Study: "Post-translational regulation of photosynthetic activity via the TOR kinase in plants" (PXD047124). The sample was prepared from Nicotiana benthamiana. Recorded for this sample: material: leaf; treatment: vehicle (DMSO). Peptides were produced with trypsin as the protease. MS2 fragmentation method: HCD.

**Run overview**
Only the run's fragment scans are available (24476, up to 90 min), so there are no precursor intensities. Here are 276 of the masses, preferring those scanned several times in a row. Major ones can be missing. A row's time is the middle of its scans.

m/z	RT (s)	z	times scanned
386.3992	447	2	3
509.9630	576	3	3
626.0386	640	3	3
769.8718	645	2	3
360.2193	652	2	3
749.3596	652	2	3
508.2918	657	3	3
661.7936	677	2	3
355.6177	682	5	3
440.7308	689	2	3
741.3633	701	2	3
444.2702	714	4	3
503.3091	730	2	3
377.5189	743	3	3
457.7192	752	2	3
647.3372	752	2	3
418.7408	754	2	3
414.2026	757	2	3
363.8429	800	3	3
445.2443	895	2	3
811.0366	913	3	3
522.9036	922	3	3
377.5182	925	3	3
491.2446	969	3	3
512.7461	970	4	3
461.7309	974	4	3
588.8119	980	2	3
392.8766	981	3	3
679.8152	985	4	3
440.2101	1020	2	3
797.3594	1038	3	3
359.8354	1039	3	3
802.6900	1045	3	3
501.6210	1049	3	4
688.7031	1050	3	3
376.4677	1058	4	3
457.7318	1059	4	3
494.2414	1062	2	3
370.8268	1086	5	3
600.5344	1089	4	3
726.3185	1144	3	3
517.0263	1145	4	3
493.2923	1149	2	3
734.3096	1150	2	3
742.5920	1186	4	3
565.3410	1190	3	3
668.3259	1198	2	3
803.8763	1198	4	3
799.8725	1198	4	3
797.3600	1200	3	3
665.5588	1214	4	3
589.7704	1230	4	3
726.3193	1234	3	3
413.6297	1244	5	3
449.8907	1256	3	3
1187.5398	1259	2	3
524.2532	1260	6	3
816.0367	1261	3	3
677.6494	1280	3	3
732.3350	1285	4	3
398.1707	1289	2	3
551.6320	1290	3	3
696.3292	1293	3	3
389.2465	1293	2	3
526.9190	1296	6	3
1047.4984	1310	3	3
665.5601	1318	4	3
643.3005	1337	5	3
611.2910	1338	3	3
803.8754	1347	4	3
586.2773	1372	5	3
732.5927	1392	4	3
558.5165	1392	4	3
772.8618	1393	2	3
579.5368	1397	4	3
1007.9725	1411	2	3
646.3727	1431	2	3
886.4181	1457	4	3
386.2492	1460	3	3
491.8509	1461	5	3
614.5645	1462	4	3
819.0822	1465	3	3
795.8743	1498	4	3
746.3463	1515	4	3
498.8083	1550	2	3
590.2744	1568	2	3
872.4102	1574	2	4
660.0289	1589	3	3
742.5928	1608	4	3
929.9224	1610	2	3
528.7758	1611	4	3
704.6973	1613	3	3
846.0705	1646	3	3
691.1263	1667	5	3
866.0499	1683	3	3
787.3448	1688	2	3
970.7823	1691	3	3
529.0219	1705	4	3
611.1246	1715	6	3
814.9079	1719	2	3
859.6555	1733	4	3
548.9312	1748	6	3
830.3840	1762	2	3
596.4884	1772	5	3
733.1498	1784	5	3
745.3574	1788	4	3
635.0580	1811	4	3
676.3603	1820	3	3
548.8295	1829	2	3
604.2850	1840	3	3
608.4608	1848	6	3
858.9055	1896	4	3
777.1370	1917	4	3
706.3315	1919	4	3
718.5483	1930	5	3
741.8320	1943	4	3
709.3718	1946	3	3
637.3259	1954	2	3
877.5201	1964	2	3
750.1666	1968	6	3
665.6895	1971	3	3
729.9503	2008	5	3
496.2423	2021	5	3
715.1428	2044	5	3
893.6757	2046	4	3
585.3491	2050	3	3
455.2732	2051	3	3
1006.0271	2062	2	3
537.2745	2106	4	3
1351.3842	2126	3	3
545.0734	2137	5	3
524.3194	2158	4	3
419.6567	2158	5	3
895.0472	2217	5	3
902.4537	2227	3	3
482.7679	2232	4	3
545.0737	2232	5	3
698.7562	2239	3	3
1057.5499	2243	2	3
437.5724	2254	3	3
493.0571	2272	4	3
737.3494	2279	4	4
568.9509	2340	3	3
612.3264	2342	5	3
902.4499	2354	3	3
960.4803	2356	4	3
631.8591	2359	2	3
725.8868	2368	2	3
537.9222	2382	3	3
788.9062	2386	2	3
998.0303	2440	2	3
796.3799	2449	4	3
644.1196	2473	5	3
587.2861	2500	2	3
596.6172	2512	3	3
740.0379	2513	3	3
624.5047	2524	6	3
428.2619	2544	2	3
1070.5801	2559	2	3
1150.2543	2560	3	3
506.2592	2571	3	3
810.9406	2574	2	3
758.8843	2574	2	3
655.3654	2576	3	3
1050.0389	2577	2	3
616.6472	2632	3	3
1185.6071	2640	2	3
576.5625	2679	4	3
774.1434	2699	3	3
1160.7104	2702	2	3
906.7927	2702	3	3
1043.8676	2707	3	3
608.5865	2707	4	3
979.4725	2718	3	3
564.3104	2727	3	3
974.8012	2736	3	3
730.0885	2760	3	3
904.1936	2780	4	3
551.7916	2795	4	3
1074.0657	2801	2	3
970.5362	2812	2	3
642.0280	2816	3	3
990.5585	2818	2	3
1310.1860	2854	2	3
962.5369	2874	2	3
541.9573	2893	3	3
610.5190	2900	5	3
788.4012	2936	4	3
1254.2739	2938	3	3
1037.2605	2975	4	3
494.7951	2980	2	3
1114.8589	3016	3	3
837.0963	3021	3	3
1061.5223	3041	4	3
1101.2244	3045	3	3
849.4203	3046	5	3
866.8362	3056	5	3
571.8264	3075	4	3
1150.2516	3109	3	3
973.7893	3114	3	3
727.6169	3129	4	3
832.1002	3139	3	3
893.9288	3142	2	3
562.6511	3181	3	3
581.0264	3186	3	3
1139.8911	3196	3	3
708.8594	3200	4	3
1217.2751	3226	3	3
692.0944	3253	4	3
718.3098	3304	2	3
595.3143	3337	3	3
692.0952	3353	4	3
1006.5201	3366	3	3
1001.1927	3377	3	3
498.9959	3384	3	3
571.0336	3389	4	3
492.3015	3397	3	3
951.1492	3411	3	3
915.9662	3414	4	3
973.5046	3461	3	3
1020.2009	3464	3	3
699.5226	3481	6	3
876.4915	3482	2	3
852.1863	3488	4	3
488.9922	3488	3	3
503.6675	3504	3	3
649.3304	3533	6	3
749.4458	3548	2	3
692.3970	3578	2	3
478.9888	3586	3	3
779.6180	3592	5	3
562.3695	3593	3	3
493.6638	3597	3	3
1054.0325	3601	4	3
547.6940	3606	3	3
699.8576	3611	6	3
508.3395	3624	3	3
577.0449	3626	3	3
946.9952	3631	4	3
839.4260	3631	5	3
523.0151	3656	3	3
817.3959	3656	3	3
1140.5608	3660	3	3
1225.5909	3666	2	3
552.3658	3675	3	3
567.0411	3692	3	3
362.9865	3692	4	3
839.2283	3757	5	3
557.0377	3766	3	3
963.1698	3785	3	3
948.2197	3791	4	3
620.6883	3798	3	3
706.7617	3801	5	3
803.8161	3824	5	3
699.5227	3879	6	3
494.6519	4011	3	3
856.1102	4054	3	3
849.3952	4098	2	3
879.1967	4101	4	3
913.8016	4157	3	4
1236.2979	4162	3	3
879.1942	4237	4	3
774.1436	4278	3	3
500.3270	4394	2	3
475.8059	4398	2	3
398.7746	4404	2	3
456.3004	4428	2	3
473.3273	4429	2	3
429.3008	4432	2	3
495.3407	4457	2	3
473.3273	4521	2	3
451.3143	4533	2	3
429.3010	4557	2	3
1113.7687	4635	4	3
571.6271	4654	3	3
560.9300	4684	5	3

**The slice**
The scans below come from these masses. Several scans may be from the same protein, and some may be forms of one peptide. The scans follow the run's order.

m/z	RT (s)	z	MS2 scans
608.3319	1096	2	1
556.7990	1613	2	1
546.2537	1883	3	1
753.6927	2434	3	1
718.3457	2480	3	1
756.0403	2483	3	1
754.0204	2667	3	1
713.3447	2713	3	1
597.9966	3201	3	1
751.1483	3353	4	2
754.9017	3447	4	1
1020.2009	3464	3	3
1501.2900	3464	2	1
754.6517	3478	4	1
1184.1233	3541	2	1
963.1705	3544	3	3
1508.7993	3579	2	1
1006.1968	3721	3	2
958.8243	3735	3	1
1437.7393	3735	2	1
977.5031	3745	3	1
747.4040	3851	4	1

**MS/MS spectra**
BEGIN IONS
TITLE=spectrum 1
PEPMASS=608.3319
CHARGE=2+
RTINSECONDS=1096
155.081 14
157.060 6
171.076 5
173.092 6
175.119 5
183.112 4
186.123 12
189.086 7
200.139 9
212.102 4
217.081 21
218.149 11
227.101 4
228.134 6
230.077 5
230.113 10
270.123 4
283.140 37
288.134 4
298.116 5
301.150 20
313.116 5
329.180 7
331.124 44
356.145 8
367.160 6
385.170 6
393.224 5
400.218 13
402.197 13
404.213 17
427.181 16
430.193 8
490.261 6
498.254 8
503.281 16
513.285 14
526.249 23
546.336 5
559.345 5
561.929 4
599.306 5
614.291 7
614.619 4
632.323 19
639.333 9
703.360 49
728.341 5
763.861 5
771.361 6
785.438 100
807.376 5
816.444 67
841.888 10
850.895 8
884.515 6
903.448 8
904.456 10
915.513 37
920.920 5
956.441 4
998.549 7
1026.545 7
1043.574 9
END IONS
Best hit: ATQVLAEVGEAK
Match probability: 99%
Source protein: a variant or close relative of Ribulose bisphosphate carboxylase small subunit, chloroplastic (rbcS, A0A0S4IJL0, Nicotiana benthamiana)
Marked peaks: 816.44 (y8) | 703.36 (y7) | 915.51 (y9) | 283.14 (b3-H2O) | 301.15 (b3) | 632.32 (y6) | 404.21 (y4) | 503.28 (y5) | 155.08 (b2-H2O) | 513.29 (y10-H2O++) | 400.22 (b4) | 218.15 (y2) | 230.11 (int(TQ)) | 200.14 (y2-H2O) | 1043.57 (y10) | 1026.55 (y10-NH3) | 329.18 (y3-H2O) | 228.13 (int(QV)) | 173.09 (b2) | 212.10 (int(TQ-H2O))

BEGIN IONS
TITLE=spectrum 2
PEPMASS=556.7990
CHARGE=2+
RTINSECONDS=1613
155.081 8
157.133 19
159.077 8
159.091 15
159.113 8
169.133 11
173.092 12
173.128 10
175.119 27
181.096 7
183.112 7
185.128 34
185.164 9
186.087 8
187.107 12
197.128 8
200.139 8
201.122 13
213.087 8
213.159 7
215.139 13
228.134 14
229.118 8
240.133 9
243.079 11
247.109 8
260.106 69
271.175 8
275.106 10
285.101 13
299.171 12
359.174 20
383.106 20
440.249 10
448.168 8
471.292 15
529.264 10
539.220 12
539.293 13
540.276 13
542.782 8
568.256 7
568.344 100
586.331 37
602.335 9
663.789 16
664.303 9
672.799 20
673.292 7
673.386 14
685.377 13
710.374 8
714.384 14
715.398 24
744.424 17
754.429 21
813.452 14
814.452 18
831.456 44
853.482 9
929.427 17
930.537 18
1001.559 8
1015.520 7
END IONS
Best hit: MQVWPPINK
Match probability: 98%
Source protein: Ribulose bisphosphate carboxylase small subunit, chloroplastic (rbcS, A0A0S4IJL0, Nicotiana benthamiana) (or a close relative)
Marked peaks: 568.34 (y5) | 260.11 (b2) | 754.43 (y6) | 359.17 (b3) | 159.09 (imm. W) | 471.29 (y4) | 243.08 (b2-NH3)

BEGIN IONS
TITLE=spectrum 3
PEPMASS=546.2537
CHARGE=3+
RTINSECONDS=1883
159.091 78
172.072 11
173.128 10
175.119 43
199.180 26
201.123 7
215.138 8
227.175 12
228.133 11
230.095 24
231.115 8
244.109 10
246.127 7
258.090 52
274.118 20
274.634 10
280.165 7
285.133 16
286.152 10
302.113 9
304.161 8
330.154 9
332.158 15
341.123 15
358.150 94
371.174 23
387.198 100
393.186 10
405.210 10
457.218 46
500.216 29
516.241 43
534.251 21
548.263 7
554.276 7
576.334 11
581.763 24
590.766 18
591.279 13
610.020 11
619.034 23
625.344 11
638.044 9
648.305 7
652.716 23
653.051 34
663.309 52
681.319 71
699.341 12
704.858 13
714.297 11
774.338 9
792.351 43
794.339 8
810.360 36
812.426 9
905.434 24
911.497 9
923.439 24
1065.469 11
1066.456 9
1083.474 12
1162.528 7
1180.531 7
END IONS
Best hit: NGWVPC[Carbamidomethyl]LEFETER
Match probability: 99%
Source protein: a variant or close relative of Ribulose bisphosphate carboxylase small subunit, chloroplastic (rbcS, A0A0S4IJL0, Nicotiana benthamiana)
Marked peaks: 387.20 (y3-H2O) | 358.15 (b3) | 159.09 (imm. W) | 681.32 (y5) | 258.09 (int(PC[Carbamidomethyl])) | 663.31 (y5-H2O) | 457.22 (b4) | 516.24 (y4-H2O) | 175.12 (y1) | 792.35 (y6-H2O) | 810.36 (y6) | 500.22 (int(PC[Carbamidomethyl]LE)) | 230.10 (int(PC[Carbamidomethyl]-CO)) | 923.44 (y7) | 581.76 (y9-H2O++) | 905.43 (y7-H2O) | 371.17 (int(PC[Carbamidomethyl]L)) | 534.25 (y4) | 590.77 (y9++) | 332.16 (y5-H2O++) | 341.12 (b3-NH3) | 1083.47 (y8) | 714.30 (b6) | 172.07 (b2) | 1065.47 (y8-H2O) | 286.15 (y2-H2O) | 405.21 (y3) | 244.11 (int(GW)) | 1066.46 (y8-NH3) | 330.15 (a3) | 304.16 (y2) | 1180.53 (y9) | 1162.53 (y9-H2O) | 554.28 (b5)

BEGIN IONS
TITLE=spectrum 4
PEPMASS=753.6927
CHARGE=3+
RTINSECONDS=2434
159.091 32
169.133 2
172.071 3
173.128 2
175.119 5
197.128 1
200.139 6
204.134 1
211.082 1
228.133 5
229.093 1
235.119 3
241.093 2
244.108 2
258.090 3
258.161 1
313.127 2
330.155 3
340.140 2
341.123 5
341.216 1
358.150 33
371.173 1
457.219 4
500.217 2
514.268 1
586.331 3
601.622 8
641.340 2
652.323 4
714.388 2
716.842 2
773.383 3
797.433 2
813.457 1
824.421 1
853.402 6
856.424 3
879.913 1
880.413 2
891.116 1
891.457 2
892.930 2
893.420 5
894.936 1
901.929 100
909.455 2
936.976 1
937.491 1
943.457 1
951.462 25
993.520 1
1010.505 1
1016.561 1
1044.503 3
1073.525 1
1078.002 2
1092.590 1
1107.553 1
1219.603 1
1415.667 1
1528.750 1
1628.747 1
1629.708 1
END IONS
Against scan 3, the neutral mass is about 622.32 Da heavier. Shared peaks include that scan's b2, b3, b4 and y1. Moved by the same mass, divided by the ion's charge: that scan's y9++ to 901.93 (y14++ here).
Best hit: NGWVPC[Carbamidomethyl]LEFETERGFVYR
Match probability: 99%
Source protein: a variant or close relative of Ribulose bisphosphate carboxylase small subunit, chloroplastic (rbcS, A0A0S4IJL0, Nicotiana benthamiana)
Marked peaks: 901.93 (y14++) | 358.15 (b3) | 159.09 (imm. W) | 951.46 (y15++) | 853.40 (y13++) | 175.12 (y1) | 341.12 (b3-NH3) | 893.42 (y14-NH3++) | 457.22 (b4) | 652.32 (y10++) | 773.38 (y12++) | 172.07 (b2) | 258.09 (int(PC[Carbamidomethyl])) | 330.16 (a3) | 1044.50 (y16++) | 909.46 (y7-NH3) | 716.84 (y11++) | 244.11 (int(GW)) | 340.14 (b3-H2O) | 892.93 (y14-H2O++) | 797.43 (y6) | 500.22 (int(PC[Carbamidomethyl]LE)) | 641.34 (y5) | 169.13 (int(VP-CO)) | 197.13 (int(VP)) | 514.27 (y8++) | 1415.67 (y11-NH3) | 371.17 (int(PC[Carbamidomethyl]L)) | 1010.51 (y8-NH3) | 1528.75 (y12-NH3)

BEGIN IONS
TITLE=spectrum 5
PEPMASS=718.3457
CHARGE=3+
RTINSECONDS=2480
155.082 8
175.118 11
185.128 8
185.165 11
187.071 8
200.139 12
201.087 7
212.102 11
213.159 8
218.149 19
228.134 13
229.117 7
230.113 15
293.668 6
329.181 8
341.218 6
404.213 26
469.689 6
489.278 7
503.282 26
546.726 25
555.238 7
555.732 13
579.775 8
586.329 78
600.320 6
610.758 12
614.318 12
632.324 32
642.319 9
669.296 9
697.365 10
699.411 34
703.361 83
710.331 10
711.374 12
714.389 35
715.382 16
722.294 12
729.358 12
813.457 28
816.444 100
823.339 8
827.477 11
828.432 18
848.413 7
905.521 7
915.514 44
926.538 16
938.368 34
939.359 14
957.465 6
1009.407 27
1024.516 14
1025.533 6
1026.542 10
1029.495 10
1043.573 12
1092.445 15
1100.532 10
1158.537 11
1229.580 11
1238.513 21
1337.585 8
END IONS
Compared with scan 1, the neutral mass is about 937.37 Da heavier. Recurring here: that scan's y2, y4, y5, y6, y7, y8, y9 and y10. Shifted by that mass: that scan's b3 to 1238.51 (b11 here), b4 to 1337.59 (b12 here).
Best hit: LPM[Oxidation]FGC[Carbamidomethyl]TDATQVLAEVGEAK
Match probability: 98%
Source protein: a variant or close relative of Ribulose bisphosphate carboxylase small subunit, chloroplastic (rbcS, A0A0S4IJL0, Nicotiana benthamiana)
Marked peaks: 816.44 (y8) | 703.36 (y7) | 915.51 (y9) | 938.37 (b8) | 632.32 (y6) | 1009.41 (b9) | 503.28 (y5) | 404.21 (y4) | 1238.51 (b11) | 218.15 (y2) | 1092.45 (b10-H2O) | 230.11 (int(TQ)) | 228.13 (int(QV)) | 614.32 (y6-H2O) | 200.14 (y2-H2O) | 722.29 (b6) | 1043.57 (y10) | 212.10 (int(TQ-H2O)) | 185.17 (int(VL-CO)) | 1026.54 (y10-NH3) | 213.16 (int(VL)) | 185.13 (int(LA)) | 823.34 (b7) | 329.18 (y3-H2O) | 187.07 (int(DA)) | 1337.59 (b12) | 229.12 (int(EV)) | 201.09 (int(AE)) | 341.22 (int(QVL))

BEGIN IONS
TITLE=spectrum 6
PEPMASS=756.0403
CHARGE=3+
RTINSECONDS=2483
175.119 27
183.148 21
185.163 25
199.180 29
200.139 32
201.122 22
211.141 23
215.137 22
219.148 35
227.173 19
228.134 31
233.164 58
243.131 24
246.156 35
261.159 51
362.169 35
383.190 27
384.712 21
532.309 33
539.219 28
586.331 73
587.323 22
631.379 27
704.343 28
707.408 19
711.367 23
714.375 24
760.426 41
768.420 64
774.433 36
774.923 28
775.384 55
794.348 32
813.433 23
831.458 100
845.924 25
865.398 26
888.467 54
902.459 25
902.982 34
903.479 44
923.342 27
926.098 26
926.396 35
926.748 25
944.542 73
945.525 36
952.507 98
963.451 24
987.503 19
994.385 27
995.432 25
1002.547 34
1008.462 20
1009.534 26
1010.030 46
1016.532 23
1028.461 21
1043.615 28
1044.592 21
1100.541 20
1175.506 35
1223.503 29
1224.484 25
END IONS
Best hit: LPMFGC[Carbamidomethyl]TDATQ[Deamidated]VLAEVGEAKK
Match probability: 65%
Lower-ranked matches: LPMFGC[Carbamidomethyl]TDATQVLAEVGEAKK via the M+1 peak - 10%
The 1 Da shift has two readings: isotope or deamidation.
Source protein: a variant or close relative of Ribulose bisphosphate carboxylase small subunit, chloroplastic (rbcS, A0A0S4IJL0, Nicotiana benthamiana), if the peptide is right
Marked peaks under the best match: 831.46 (y8) | 944.54 (y9) | 760.43 (y7) | 532.31 (y5) | 1223.50 (b11) | 1043.62 (y10) | 631.38 (y6) | 211.14 (b2) | 183.15 (a2)

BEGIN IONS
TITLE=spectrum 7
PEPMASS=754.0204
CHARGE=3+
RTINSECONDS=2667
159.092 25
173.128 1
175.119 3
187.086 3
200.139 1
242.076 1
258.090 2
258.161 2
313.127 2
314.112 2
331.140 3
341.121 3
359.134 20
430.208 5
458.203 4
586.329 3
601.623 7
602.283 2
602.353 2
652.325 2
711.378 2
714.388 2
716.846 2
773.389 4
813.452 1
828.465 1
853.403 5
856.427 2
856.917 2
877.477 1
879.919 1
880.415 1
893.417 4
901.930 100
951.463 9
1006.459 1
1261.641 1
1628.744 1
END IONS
Relative to scan 4, this peptide measures about 0.98 Da heavier. Shared peaks include that scan's y1, y10++, y11++, y12++, y13++, y14++ and y15++. Moved by the same mass: scan 4's b3 to 359.13, b4 to 458.20.
Best hit: N[Deamidated]GWVPC[Carbamidomethyl]LEFETERGFVYR
Match probability: 85%
Source protein: a variant or close relative of Ribulose bisphosphate carboxylase small subunit, chloroplastic (rbcS, A0A0S4IJL0, Nicotiana benthamiana)
Marked peaks: 901.93 (y14++) | 159.09 (imm. W) | 359.13 (b3) | 951.46 (y15++) | 853.40 (y13++) | 430.21 (a4) | 458.20 (b4) | 773.39 (y12++) | 893.42 (y14-NH3++) | 341.12 (b3-H2O) | 175.12 (y1) | 331.14 (a3) | 652.33 (y10++) | 258.09 (int(PC[Carbamidomethyl])) | 716.85 (y11++)

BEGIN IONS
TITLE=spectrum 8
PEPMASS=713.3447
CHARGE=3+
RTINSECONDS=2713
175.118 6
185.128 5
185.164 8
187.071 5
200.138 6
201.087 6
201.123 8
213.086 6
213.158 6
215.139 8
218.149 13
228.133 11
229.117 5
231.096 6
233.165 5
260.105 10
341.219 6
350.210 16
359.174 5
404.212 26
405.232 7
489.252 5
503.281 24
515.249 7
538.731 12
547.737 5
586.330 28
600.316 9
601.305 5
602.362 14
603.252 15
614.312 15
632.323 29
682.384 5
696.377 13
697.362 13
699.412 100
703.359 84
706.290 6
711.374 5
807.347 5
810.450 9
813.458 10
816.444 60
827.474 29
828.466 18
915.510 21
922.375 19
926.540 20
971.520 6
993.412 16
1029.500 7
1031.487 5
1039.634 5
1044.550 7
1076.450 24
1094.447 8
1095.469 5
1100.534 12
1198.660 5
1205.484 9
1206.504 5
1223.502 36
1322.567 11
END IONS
Against scan 5, the neutral mass is about 15.00 Da lighter. Shared peaks include scan 5's y2, y4, y5, y6, y7, y8 and y9. Moved by the same mass: scan 5's b11 to 1223.50, b12 to 1322.57.
Best hit: LPMFGC[Carbamidomethyl]TDATQ[Deamidated]VLAEVGEAK
Match probability: 95%
Source protein: a variant or close relative of Ribulose bisphosphate carboxylase small subunit, chloroplastic (rbcS, A0A0S4IJL0, Nicotiana benthamiana)
Marked peaks: 703.36 (y7) | 816.44 (y8) | 1223.50 (b11) | 632.32 (y6) | 404.21 (y4) | 503.28 (y5) | 1076.45 (b10-H2O) | 915.51 (y9) | 922.38 (b8) | 993.41 (b9) | 614.31 (y6-H2O) | 218.15 (y2) | 1322.57 (b12) | 1205.48 (b11-H2O) | 185.16 (int(VL-CO)) | 201.12 (y2-NH3) | 1044.55 (y10) | 231.10 (int(TQ[Deamidated])) | 201.09 (int(AE)) | 213.16 (int(VL)) | 213.09 (int(TQ[Deamidated]-H2O)) | 200.14 (y2-H2O) | 187.07 (int(DA)) | 489.25 (b4) | 807.35 (b7) | 229.12 (int(Q[Deamidated]V)) | 185.13 (int(LA))

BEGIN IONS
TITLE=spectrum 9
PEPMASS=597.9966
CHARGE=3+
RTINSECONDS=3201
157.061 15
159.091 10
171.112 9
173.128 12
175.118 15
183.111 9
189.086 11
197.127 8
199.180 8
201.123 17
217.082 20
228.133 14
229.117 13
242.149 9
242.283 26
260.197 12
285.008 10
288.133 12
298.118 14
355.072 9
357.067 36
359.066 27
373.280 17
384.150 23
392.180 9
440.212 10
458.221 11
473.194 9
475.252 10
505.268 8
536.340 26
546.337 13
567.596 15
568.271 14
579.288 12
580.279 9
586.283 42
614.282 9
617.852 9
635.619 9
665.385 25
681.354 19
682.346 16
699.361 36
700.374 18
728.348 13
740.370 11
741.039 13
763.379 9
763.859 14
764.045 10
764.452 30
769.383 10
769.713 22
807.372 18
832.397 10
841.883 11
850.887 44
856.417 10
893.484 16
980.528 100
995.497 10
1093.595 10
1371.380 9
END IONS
Best hit: LSQEQLLSEVEYLLK
Match probability: 99%
Source protein: a variant or close relative of Ribulose bisphosphate carboxylase small subunit, chloroplastic (rbcS, A0A0S4IJL0, Nicotiana benthamiana)
Marked peaks: 980.53 (y8) | 586.28 (b5) | 699.36 (b6) | 764.45 (y6) | 536.34 (y4) | 665.39 (y5) | 681.35 (b6-H2O) | 201.12 (b2) | 373.28 (y3) | 682.35 (b6-NH3) | 893.48 (y7) | 568.27 (b5-H2O) | 260.20 (y2) | 173.13 (a2) | 458.22 (b4) | 440.21 (b4-H2O) | 1093.60 (y9) | 392.18 (int(VEY)) | 473.19 (int(SQEQ)) | 183.11 (b2-H2O) | 505.27 (int(VEYL))

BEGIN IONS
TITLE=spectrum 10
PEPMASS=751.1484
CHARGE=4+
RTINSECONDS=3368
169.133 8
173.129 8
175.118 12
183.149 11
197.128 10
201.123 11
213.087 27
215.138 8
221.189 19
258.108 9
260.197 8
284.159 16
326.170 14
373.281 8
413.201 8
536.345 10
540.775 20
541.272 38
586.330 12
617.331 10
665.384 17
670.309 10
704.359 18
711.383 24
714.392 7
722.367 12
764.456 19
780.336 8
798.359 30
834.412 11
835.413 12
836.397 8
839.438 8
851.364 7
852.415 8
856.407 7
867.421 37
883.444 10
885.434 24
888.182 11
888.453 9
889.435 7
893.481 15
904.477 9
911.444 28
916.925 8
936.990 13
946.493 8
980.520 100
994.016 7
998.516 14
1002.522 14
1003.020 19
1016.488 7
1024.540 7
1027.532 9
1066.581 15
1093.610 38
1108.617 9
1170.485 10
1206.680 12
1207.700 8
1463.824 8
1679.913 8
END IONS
Compared with scan 9, this peptide measures about 1209.60 Da heavier. Shared peaks include scan 9's y2, y3, y4, y5, y6, y7, y8 and y9.
Best hit: KYETLSYLPDLSQEQLLSEVEYLLK
Match probability: 99%
Source protein: a variant or close relative of Ribulose bisphosphate carboxylase small subunit, chloroplastic (rbcS, A0A0S4IJL0, Nicotiana benthamiana)
Marked peaks: 980.52 (y8) | 1093.61 (y9) | 867.42 (b7-H2O) | 213.09 (int(PD)) | 885.43 (b7) | 1003.02 (b17-NH3++) | 764.46 (y6) | 704.36 (b6-H2O) | 665.38 (y5) | 893.48 (y7) | 1002.52 (y17++) | 998.52 (b8) | 326.17 (int(LPD)) | 1206.68 (y10) | 722.37 (b6) | 201.12 (int(LS)) | 834.41 (b14++) | 617.33 (b5-H2O) | 536.35 (y4) | 197.13 (int(TL-H2O)) | 258.11 (int(QE)) | 215.14 (int(TL)) | 1463.82 (y12) | 413.20 (int(PDLS)) | 260.20 (y2) | 373.28 (y3) | 173.13 (int(LS-CO)) | 889.44 (b15-H2O++) | 994.02 (y17-NH3++)

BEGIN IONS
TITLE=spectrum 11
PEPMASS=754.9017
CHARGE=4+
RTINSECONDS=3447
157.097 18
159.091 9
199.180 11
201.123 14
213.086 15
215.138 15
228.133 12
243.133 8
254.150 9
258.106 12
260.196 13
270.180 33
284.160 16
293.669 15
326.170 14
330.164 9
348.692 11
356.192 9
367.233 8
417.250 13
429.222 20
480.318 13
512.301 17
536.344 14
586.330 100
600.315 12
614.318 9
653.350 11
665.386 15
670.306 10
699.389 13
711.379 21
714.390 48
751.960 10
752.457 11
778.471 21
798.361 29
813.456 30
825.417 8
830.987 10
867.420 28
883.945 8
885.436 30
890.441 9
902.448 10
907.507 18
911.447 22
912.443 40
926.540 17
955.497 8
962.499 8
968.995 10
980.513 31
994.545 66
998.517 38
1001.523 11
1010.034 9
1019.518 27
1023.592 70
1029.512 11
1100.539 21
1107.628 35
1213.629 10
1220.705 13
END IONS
Best hit: KYETLSYLPDLSEEQLLSEIEYLLK
Match probability: 90%
Source protein: a variant or close relative of Ribulose bisphosphate carboxylase small subunit, chloroplastic (rbcS, A0A0S4IJL0, Nicotiana benthamiana)
Marked peaks: 994.55 (y8) | 998.52 (b8) | 1107.63 (y9) | 980.51 (b8-H2O) | 885.44 (b7) | 867.42 (b7-H2O) | 778.47 (y6) | 907.51 (y7) | 665.39 (y5) | 326.17 (int(LPD)) | 536.34 (y4) | 260.20 (y2) | 1220.71 (y10) | 1001.52 (y17-NH3++) | 1010.03 (y17++) | 330.16 (int(LSE))

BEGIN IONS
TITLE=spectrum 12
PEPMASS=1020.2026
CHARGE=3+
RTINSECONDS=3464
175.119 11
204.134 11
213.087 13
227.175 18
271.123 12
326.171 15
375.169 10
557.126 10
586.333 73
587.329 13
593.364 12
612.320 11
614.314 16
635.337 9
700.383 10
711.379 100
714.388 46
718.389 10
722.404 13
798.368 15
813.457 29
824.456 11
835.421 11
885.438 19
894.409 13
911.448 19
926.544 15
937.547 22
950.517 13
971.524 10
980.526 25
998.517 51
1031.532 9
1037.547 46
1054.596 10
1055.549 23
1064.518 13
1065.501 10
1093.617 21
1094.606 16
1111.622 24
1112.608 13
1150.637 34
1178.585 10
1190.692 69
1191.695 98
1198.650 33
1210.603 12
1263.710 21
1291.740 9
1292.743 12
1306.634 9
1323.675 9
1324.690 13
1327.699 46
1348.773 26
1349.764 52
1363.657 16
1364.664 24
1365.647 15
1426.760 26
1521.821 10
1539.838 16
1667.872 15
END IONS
Best hit: no reliable match

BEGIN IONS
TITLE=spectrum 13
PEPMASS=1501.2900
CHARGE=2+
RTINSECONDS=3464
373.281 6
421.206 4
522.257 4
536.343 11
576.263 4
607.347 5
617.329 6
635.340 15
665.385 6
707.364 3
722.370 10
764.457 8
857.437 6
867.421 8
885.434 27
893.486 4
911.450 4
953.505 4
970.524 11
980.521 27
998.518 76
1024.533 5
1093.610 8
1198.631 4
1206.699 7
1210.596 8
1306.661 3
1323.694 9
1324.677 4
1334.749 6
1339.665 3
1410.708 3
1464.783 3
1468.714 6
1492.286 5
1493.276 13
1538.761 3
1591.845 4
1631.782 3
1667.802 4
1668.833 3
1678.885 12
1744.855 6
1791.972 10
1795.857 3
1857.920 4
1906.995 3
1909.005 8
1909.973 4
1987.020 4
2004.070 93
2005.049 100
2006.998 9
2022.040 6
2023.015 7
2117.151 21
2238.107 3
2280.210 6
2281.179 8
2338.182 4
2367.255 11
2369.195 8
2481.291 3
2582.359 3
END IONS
Same neutral mass as scan 10, in a different charge state, but 2 min later. The peaks in common include that scan's y3, y4, y5, y6, y7, y8, y9 and y10.
Best hit: KYETLSYLPDLSQEQLLSEVEYLLK
Match probability: 99%
Source protein: a variant or close relative of Ribulose bisphosphate carboxylase small subunit, chloroplastic (rbcS, A0A0S4IJL0, Nicotiana benthamiana)
Marked peaks: 2004.07 (y17) | 998.52 (b8) | 980.52 (y8) | 885.43 (b7) | 2117.15 (y18) | 635.34 (b5) | 1678.89 (y14) | 2367.26 (y20) | 536.34 (y4) | 970.52 (a8) | 722.37 (b6) | 1791.97 (y15) | 1323.69 (b11) | 764.46 (y6) | 1093.61 (y9) | 1210.60 (b10) | 867.42 (b7-H2O) | 1206.70 (y10) | 665.39 (y5) | 2280.21 (y19) | 1334.75 (y11) | 2022.04 (b17) | 617.33 (b5-H2O) | 373.28 (y3) | 857.44 (a7) | 607.35 (a5) | 1492.29 (precursor-H2O++) | 421.21 (b3) | 1591.85 (y13) | 893.49 (y7) | 522.26 (b4) | 1987.02 (y17-NH3) | 1667.80 (b14) | 1410.71 (b12) | 1306.66 (b11-NH3) | 1907.00 (y16) | 2238.11 (b19) | 1795.86 (b15) | 1538.76 (b13)

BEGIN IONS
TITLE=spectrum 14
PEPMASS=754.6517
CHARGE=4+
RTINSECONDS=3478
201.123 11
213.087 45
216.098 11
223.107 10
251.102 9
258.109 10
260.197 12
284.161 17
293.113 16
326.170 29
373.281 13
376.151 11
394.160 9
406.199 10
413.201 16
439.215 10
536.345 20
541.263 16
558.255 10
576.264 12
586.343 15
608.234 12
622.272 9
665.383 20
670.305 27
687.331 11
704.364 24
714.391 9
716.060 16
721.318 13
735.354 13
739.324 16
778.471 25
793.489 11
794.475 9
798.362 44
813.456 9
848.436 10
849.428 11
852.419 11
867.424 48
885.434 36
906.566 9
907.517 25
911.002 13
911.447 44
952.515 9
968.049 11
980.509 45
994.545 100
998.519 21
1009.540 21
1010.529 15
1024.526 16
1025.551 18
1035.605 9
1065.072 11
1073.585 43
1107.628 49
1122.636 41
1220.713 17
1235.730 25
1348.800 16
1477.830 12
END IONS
Best hit: KYETLSYLPDLSQEQLLSEVE[Methyl]YLLK
Match probability: 20%
Lower-ranked matches: KYETLSYLPDLSQEQLLSE[Methyl]VEYLLK - 10%
Localization is not certain.
Source protein: a variant or close relative of Ribulose bisphosphate carboxylase small subunit, chloroplastic (rbcS, A0A0S4IJL0, Nicotiana benthamiana), if the peptide is right
Marked peaks under the best match: 994.55 (y8) | 1107.63 (y9) | 867.42 (b7-H2O) | 980.51 (b8-H2O) | 885.43 (b7) | 326.17 (int(LPD)) | 670.31 (int(PDLSQE)) | 778.47 (y6) | 907.52 (y7) | 704.36 (b6-H2O) | 998.52 (b8) | 1009.54 (y17++) | 536.35 (y4) | 1220.71 (y10) | 541.26 (int(PDLSQ)) | 413.20 (int(PDLS)) | 373.28 (y3) | 260.20 (y2) | 376.15 (int(YET-H2O)) | 406.20 (int(VE[Methyl]Y)) | 394.16 (int(YET))

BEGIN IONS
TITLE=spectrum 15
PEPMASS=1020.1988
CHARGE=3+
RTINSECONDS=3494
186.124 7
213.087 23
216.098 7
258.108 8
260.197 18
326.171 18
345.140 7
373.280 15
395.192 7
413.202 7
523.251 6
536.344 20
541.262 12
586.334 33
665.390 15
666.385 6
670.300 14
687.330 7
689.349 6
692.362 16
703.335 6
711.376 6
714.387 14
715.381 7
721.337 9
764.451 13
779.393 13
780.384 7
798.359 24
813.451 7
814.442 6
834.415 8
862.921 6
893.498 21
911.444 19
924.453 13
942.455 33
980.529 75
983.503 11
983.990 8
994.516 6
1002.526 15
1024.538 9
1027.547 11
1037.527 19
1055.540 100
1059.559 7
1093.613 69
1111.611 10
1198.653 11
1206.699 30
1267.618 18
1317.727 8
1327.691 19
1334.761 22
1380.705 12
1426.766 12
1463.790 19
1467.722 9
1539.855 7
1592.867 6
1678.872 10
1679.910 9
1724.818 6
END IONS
Against scan 13, this peptide measures about 57.01 Da heavier. Shared peaks include that scan's y5, y6, y7, y8, y9, y10, y11 and y14. Moved by the same mass: that scan's b5 to 692.36, b6 to 779.39, b7 to 942.46, b8 to 1055.54, b10 to 1267.62.
Best hit: [Carbamidomethyl]-KYETLSYLPDLSQEQLLSEVEYLLK
Match probability: 50%
Lower-ranked matches: K[Carbamidomethyl]YETLSYLPDLSQEQLLSEVEYLLK - 35%
Localization is not certain.
Source protein: a variant or close relative of Ribulose bisphosphate carboxylase small subunit, chloroplastic (rbcS, A0A0S4IJL0, Nicotiana benthamiana)
Marked peaks under the best match: 1055.54 (b8) | 980.53 (y8) | 1093.61 (y9) | 942.46 (b7) | 1206.70 (y10) | 213.09 (int(PD)) | 1334.76 (y11) | 893.50 (y7) | 536.34 (y4) | 1037.53 (b8-H2O) | 1463.79 (y12) | 260.20 (y2) | 1267.62 (b10) | 326.17 (int(LPD)) | 692.36 (b5) | 665.39 (y5) | 373.28 (y3) | 1002.53 (y17++) | 670.30 (int(PDLSQE)) | 779.39 (b6) | 764.45 (y6) | 924.45 (b7-H2O) | 1380.71 (b11) | 541.26 (int(PDLSQ)) | 983.50 (b16++) | 1027.55 (a8) | 1678.87 (y14) | 1467.72 (b12) | 258.11 (int(QE)) | 1317.73 (y11-NH3) | 413.20 (int(PDLS)) | 186.12 (b1) | 216.10 (int(SQ)) | 345.14 (int(SQE)) | 862.92 (b14++)

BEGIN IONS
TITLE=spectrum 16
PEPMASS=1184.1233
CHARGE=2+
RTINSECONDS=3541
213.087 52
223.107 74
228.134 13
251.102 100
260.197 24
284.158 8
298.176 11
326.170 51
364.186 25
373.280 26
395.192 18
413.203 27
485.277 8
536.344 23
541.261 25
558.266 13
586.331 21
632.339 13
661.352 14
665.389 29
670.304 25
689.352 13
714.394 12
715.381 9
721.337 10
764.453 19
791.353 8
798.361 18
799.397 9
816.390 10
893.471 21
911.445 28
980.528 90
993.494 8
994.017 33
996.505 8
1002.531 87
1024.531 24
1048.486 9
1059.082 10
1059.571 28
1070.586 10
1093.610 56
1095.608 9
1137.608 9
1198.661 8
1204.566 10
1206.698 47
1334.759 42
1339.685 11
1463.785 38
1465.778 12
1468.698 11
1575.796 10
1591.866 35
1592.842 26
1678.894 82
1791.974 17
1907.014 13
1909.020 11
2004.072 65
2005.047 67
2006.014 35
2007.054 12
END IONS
Against scan 9, the neutral mass is about 575.26 Da heavier. Recurring here: that scan's y2, y3, y4, y5, y6, y8 and y9.
Best hit: SYLPDLSQEQLLSEVEYLLK
Match probability: 99%
Source protein: a variant or close relative of Ribulose bisphosphate carboxylase small subunit, chloroplastic (rbcS, A0A0S4IJL0, Nicotiana benthamiana)
Marked peaks: 251.10 (b2) | 980.53 (y8) | 1002.53 (y17++) | 1678.89 (y14) | 223.11 (a2) | 2004.07 (y17) | 1093.61 (y9) | 213.09 (int(PD)) | 326.17 (int(LPD)) | 1206.70 (y10) | 1334.76 (y11) | 1463.79 (y12) | 1591.87 (y13) | 994.02 (y17-NH3++) | 665.39 (y5) | 413.20 (int(PDLS)) | 373.28 (y3) | 670.30 (int(PDLSQE)) | 364.19 (b3) | 541.26 (int(PDLSQ)) | 260.20 (y2) | 536.34 (y4) | 764.45 (y6) | 1791.97 (y15) | 661.35 (a6) | 1907.01 (y16) | 689.35 (b6) | 1059.08 (y18++)

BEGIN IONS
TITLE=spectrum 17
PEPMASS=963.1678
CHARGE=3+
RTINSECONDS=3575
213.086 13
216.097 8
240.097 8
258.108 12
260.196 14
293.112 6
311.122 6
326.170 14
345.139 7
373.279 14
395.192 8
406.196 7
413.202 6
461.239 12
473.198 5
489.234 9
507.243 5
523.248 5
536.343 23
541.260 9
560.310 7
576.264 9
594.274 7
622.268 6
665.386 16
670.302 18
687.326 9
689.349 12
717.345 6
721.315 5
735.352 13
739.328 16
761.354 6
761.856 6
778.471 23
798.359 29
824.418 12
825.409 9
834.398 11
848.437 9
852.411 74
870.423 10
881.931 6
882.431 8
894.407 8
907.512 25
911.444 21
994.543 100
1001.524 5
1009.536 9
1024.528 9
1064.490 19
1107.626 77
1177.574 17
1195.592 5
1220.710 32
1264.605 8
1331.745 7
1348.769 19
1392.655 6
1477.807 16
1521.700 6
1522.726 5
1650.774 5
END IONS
Best hit: YETLSYLPDLSQEQLLSE[Methyl]VEYLLK
Match probability: 35%
Lower-ranked matches: YETLSYLPDLSQEQLLSEVE[Methyl]YLLK - 20%
Localization is not certain.
Source protein: a variant or close relative of Ribulose bisphosphate carboxylase small subunit, chloroplastic (rbcS, A0A0S4IJL0, Nicotiana benthamiana), if the peptide is right
Marked peaks under the best match: 994.54 (y8) | 1107.63 (y9) | 852.41 (b7-H2O) | 1220.71 (y10) | 907.51 (y7) | 536.34 (y4) | 1064.49 (b9-H2O) | 1348.77 (y11) | 670.30 (int(PDLSQE)) | 1177.57 (b10-H2O) | 665.39 (y5) | 739.33 (b6-H2O) | 1477.81 (y12) | 260.20 (y2) | 326.17 (int(LPD)) | 373.28 (y3) | 213.09 (int(PD)) | 258.11 (int(QE)) | 461.24 (int(SYLP)) | 870.42 (b7) | 1009.54 (y17++) | 489.23 (b4-H2O) | 576.26 (b5-H2O) | 541.26 (int(PDLSQ)) | 216.10 (int(SQ)) | 1264.61 (b11-H2O) | 240.10 (int(QE-H2O)) | 406.20 (int(EYL)) | 594.27 (b5) | 1331.75 (y11-NH3) | 345.14 (int(SQE)) | 1521.70 (b13-H2O) | 413.20 (int(PDLS)) | 293.11 (b2) | 1392.66 (b12-H2O) | 473.20 (int(SQEQ)) | 1195.59 (b10) | 507.24 (b4)

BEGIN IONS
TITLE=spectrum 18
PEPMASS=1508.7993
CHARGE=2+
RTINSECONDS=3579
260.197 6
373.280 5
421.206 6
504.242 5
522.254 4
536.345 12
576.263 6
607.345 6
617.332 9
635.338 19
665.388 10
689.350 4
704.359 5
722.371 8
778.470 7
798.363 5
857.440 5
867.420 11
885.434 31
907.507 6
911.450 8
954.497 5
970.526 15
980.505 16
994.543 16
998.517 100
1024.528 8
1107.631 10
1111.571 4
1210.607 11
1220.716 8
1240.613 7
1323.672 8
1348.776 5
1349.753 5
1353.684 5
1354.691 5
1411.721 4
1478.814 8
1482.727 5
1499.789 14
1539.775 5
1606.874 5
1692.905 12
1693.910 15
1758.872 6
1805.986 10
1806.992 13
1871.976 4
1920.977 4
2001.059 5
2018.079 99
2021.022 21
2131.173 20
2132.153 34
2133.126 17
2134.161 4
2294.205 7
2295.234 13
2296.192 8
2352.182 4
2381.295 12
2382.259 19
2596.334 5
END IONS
The same neutral mass as scan 11, in a different charge state, but 2 min later. The peaks in common include that scan's y2, y4, y5, y6, y7, y8, y9 and y10.
Best hit: KYETLSYLPDLSEEQLLSEIEYLLK
Match probability: 90%
Source protein: a variant or close relative of Ribulose bisphosphate carboxylase small subunit, chloroplastic (rbcS, A0A0S4IJL0, Nicotiana benthamiana)
Marked peaks: 998.52 (b8) | 2132.15 (y18) | 885.43 (b7) | 2382.26 (y20) | 635.34 (b5) | 980.51 (b8-H2O) | 994.54 (y8) | 1693.91 (y14) | 970.53 (a8) | 1499.79 (precursor-H2O++) | 1806.99 (y15) | 2295.23 (y19) | 536.35 (y4) | 1210.61 (b10) | 867.42 (b7-H2O) | 665.39 (y5) | 1107.63 (y9) | 617.33 (b5-H2O) | 1323.67 (b11) | 722.37 (b6) | 1220.72 (y10) | 778.47 (y6) | 907.51 (y7) | 607.35 (a5) | 421.21 (b3) | 260.20 (y2) | 373.28 (y3) | 1348.78 (y11) | 857.44 (a7) | 2001.06 (y17-H2O) | 2596.33 (y22) | 704.36 (b6-H2O) | 1354.69 (y23-NH3++) | 504.24 (b4-H2O) | 1539.78 (b13) | 1606.87 (y13) | 2352.18 (b20) | 522.25 (b4)

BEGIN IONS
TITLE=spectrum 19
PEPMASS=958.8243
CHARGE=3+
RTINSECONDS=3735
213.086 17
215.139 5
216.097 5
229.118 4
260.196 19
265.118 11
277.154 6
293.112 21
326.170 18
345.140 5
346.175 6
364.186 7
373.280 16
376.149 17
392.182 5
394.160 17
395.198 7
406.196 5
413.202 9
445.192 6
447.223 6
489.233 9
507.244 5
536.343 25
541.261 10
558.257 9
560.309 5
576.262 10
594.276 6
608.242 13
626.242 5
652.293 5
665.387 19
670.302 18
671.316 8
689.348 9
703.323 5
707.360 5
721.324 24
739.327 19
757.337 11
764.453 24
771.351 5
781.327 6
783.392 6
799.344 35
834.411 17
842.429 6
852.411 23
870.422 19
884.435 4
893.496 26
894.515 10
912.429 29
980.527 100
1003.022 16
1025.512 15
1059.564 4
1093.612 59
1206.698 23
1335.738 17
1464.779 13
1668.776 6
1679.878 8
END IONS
Compared with scan 10, this peptide measures about 127.11 Da lighter. Recurring here: scan 10's y3, y4, y5, y6, y7, y8, y9 and y10.
Best hit: YETLSYLPDLSQEQ[Deamidated]LLSEVEYLLK
Match probability: 98%
Source protein: a variant or close relative of Ribulose bisphosphate carboxylase small subunit, chloroplastic (rbcS, A0A0S4IJL0, Nicotiana benthamiana)
Marked peaks: 980.53 (y8) | 1093.61 (y9) | 893.50 (y7) | 536.34 (y4) | 764.45 (y6) | 1206.70 (y10) | 852.41 (b7-H2O) | 293.11 (b2) | 665.39 (y5) | 739.33 (b6-H2O) | 870.42 (b7) | 260.20 (y2) | 326.17 (int(LPD)) | 670.30 (int(PDLSQE)) | 376.15 (b3-H2O) | 1335.74 (y11) | 213.09 (int(PD)) | 394.16 (b3) | 1003.02 (y17++) | 373.28 (y3) | 1464.78 (y12) | 757.34 (b6) | 265.12 (a2) | 541.26 (int(PDLSQ)) | 576.26 (b5-H2O) | 413.20 (int(PDLS)) | 489.23 (b4-H2O) | 1679.88 (y14) | 364.19 (int(LSY)) | 594.28 (b5) | 346.18 (int(LSY-H2O)) | 277.15 (int(YL)) | 842.43 (a7) | 445.19 (int(SEVE)) | 406.20 (int(EYL)) | 216.10 (int(SQ)) | 392.18 (int(VEY)) | 507.24 (b4) | 215.14 (int(TL)) | 345.14 (int(SQE)) | 1059.56 (y18++) | 229.12 (int(DL))

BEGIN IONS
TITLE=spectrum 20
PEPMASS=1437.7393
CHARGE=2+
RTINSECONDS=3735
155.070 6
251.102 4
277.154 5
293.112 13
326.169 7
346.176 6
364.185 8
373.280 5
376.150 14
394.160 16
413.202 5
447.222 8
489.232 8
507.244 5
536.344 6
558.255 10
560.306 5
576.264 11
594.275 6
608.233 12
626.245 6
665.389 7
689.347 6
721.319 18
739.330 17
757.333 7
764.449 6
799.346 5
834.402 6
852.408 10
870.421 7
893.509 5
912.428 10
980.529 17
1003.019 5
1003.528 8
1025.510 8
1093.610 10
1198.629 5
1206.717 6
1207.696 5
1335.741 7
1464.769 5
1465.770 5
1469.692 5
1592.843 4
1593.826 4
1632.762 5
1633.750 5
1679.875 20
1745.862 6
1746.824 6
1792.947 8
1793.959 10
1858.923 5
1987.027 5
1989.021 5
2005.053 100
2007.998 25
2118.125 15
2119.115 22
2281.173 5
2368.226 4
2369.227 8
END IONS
The same neutral mass as scan 19, in a different charge state and at about the same time. The peaks in common include scan 19's y7, y8, y9, y10, y11, y12, y14 and y17++.
Best hit: YETLSYLPDLSQEQ[Deamidated]LLSEVEYLLK
Match probability: 85%
Source protein: a variant or close relative of Ribulose bisphosphate carboxylase small subunit, chloroplastic (rbcS, A0A0S4IJL0, Nicotiana benthamiana)
Marked peaks: 2005.05 (y17) | 2119.12 (y18 isotope) | 1679.88 (y14) | 739.33 (b6-H2O) | 980.53 (y8) | 394.16 (b3) | 2118.13 (y18) | 376.15 (b3-H2O) | 293.11 (b2) | 576.26 (b5-H2O) | 852.41 (b7-H2O) | 1093.61 (y9) | 1793.96 (y15 isotope) | 364.19 (int(LSY)) | 489.23 (b4-H2O) | 2369.23 (y20 isotope) | 1003.53 (y17++ isotope) | 1792.95 (y15) | 1335.74 (y11) | 870.42 (b7) | 757.33 (b6) | 326.17 (int(LPD)) | 665.39 (y5) | 594.28 (b5) | 346.18 (int(LSY-H2O)) | 764.45 (y6) | 536.34 (y4) | 1206.72 (y10) | 893.51 (y7) | 1465.77 (y12 isotope) | 277.15 (int(YL)) | 2281.17 (y19) | 1464.77 (y12) | 413.20 (int(PDLS)) | 1987.03 (y17-H2O) | 373.28 (y3) | 1003.02 (y17++) | 507.24 (b4) | 1592.84 (y13) | 251.10 (int(SY)) | 2368.23 (y20)

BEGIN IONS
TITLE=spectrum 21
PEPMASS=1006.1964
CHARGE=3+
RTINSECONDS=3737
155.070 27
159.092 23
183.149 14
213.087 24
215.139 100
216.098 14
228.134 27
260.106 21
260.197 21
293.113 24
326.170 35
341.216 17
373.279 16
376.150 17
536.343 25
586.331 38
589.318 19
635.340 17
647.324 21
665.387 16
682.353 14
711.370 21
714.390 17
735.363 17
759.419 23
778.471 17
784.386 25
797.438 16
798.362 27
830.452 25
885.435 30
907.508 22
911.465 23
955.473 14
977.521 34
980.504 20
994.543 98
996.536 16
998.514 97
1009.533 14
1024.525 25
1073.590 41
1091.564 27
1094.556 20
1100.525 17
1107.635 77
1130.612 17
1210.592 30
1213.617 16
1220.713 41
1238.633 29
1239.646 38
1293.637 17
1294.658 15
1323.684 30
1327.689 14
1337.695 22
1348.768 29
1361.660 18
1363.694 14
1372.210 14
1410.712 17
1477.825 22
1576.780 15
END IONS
Same neutral mass as scan 11, in a different charge state, but 5 min later. Recurring here: that scan's y2, y4, y5, y6, y7, y8, y9 and y10.
Best hit: KYETLSYLPDLSEEQLLSEIEYLLK
Match probability: 99%
Source protein: a variant or close relative of Ribulose bisphosphate carboxylase small subunit, chloroplastic (rbcS, A0A0S4IJL0, Nicotiana benthamiana)
Marked peaks: 215.14 (int(TL)) | 994.54 (y8) | 998.51 (b8) | 1107.64 (y9) | 1220.71 (y10) | 1239.65 (y21-NH3++) | 326.17 (int(LPD)) | 977.52 (y8-NH3) | 1210.59 (b10) | 1323.68 (b11) | 885.44 (b7) | 1348.77 (y11) | 536.34 (y4) | 213.09 (int(PD)) | 293.11 (int(YE)) | 1477.83 (y12) | 907.51 (y7) | 260.20 (y2) | 980.50 (b8-H2O) | 1410.71 (b12) | 778.47 (y6) | 635.34 (b5) | 373.28 (y3) | 665.39 (y5) | 955.47 (b16++)

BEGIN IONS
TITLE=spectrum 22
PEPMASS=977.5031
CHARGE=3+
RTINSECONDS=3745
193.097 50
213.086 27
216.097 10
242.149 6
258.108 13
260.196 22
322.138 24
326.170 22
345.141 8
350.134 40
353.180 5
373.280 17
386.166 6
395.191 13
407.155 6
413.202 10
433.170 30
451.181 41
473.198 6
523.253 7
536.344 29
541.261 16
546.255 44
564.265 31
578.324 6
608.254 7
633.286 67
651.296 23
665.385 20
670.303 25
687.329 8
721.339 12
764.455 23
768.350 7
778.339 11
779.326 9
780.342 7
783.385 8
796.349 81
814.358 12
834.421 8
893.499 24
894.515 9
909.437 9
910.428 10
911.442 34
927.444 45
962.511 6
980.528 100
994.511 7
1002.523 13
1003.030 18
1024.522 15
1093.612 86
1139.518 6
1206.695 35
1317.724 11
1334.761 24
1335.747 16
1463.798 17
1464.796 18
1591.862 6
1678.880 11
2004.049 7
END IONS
Compared with scan 20, the neutral mass is about 56.02 Da heavier. Shared peaks include scan 20's y3, y4, y5, y6, y7, y8, y9 and y10.
Best hit: [Carbamidomethyl]-YETLSYLPDLSQEQLLSEVEYLLK
Match probability: 75%
Source protein: a variant or close relative of Ribulose bisphosphate carboxylase small subunit, chloroplastic (rbcS, A0A0S4IJL0, Nicotiana benthamiana), if the peptide is right
Marked peaks: 980.53 (y8) | 1093.61 (y9) | 796.35 (b6-H2O) | 633.29 (b5-H2O) | 193.10 (a1) | 927.44 (b7) | 546.26 (b4-H2O) | 451.18 (b3) | 350.13 (b2) | 1206.70 (y10) | 564.27 (b4) | 433.17 (b3-H2O) | 536.34 (y4) | 213.09 (int(PD)) | 670.30 (int(PDLSQE)) | 1334.76 (y11) | 322.14 (a2) | 893.50 (y7) | 651.30 (b5) | 764.46 (y6) | 260.20 (y2) | 326.17 (int(LPD)) | 665.39 (y5) | 1464.80 (y12 isotope) | 1003.03 (y17++ isotope) | 373.28 (y3) | 1463.80 (y12) | 541.26 (int(PDLSQ)) | 1002.52 (y17++) | 258.11 (int(QE)) | 814.36 (b6) | 1678.88 (y14) | 1317.72 (y11-NH3) | 413.20 (int(PDLS)) | 216.10 (int(SQ)) | 909.44 (b7-H2O) | 345.14 (int(SQE)) | 2004.05 (y17) | 1591.86 (y13) | 1139.52 (b9) | 242.15 (int(QL)) | 386.17 (int(QEQ)) | 473.20 (int(SQEQ)) | 962.51 (y8-H2O)

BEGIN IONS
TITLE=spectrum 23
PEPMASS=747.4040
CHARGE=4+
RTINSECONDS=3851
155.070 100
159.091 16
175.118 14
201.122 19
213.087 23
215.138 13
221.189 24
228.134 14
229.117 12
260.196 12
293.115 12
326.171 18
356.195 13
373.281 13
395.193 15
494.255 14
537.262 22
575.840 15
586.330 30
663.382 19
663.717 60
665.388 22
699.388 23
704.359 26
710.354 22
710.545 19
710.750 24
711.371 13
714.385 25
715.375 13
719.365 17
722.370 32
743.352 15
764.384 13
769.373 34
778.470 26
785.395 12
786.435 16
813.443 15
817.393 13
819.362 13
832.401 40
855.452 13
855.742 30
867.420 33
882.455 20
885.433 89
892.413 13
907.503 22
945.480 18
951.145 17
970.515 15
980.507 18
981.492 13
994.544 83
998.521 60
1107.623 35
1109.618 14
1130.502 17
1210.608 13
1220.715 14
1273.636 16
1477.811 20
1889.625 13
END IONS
Best hit: KYETLSYLPDLSVEQLLSEIEYLLK
Match probability: 99%
Source protein: Ribulose bisphosphate carboxylase small subunit, chloroplastic (rbcS, A0A0S4IJL0, Nicotiana benthamiana)
Marked peaks: 885.43 (b7) | 994.54 (y8) | 998.52 (b8) | 1107.62 (y9) | 867.42 (b7-H2O) | 722.37 (b6) | 778.47 (y6) | 704.36 (b6-H2O) | 665.39 (y5) | 907.50 (y7) | 1477.81 (y12) | 980.51 (b8-H2O) | 326.17 (int(LPD)) | 1220.72 (y10) | 373.28 (y3) | 1210.61 (b10) | 981.49 (b8-NH3) | 715.38 (y24++++) | 260.20 (y2)

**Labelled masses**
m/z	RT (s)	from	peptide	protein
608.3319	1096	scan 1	ATQVLAEVGEAK	a variant or close relative of rbcS
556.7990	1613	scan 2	MQVWPPINK	rbcS (or a close relative)
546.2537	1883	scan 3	NGWVPC[Carbamidomethyl]LEFETER	a variant or close relative of rbcS
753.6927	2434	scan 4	NGWVPC[Carbamidomethyl]LEFETERGFVYR	a variant or close relative of rbcS
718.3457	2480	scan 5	LPM[Oxidation]FGC[Carbamidomethyl]TDATQVLAEVGEAK	a variant or close relative of rbcS
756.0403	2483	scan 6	LPMFGC[Carbamidomethyl]TDATQ[Deamidated]VLAEVGEAKK (uncertain)	a variant or close relative of rbcS, if the peptide is right
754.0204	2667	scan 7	N[Deamidated]GWVPC[Carbamidomethyl]LEFETERGFVYR	a variant or close relative of rbcS
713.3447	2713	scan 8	LPMFGC[Carbamidomethyl]TDATQ[Deamidated]VLAEVGEAK	a variant or close relative of rbcS
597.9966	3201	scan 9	LSQEQLLSEVEYLLK	a variant or close relative of rbcS
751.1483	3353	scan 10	KYETLSYLPDLSQEQLLSEVEYLLK	a variant or close relative of rbcS
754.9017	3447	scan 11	KYETLSYLPDLSEEQLLSEIEYLLK	a variant or close relative of rbcS
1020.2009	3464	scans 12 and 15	[Carbamidomethyl]-KYETLSYLPDLSQEQLLSEVEYLLK (site uncertain)	a variant or close relative of rbcS
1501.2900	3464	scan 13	KYETLSYLPDLSQEQLLSEVEYLLK	a variant or close relative of rbcS
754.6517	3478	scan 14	KYETLSYLPDLSQEQLLSEVE[Methyl]YLLK (only a guess)	a variant or close relative of rbcS, if the peptide is right
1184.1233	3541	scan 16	SYLPDLSQEQLLSEVEYLLK	a variant or close relative of rbcS
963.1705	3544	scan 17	YETLSYLPDLSQEQLLSE[Methyl]VEYLLK (only a guess)	a variant or close relative of rbcS, if the peptide is right
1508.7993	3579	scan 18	KYETLSYLPDLSEEQLLSEIEYLLK	a variant or close relative of rbcS
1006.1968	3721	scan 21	KYETLSYLPDLSEEQLLSEIEYLLK	a variant or close relative of rbcS
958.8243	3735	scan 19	YETLSYLPDLSQEQ[Deamidated]LLSEVEYLLK	a variant or close relative of rbcS
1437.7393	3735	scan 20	YETLSYLPDLSQEQ[Deamidated]LLSEVEYLLK	a variant or close relative of rbcS
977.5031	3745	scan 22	[Carbamidomethyl]-YETLSYLPDLSQEQLLSEVEYLLK (uncertain)	a variant or close relative of rbcS, if the peptide is right
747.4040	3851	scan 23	KYETLSYLPDLSVEQLLSEIEYLLK	rbcS

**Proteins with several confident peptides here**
- Scans 1, 2, 3, 4, 5, 7, 8, 9, 10, 11, 13, 15, 16, 18, 19, 20, 21 and 23: 11 peptides of Ribulose bisphosphate carboxylase small subunit, chloroplastic (rbcS, A0A0S4IJL0, Nicotiana benthamiana) or of its close relatives. Scans 6, 14, 17 and 22 may belong here too.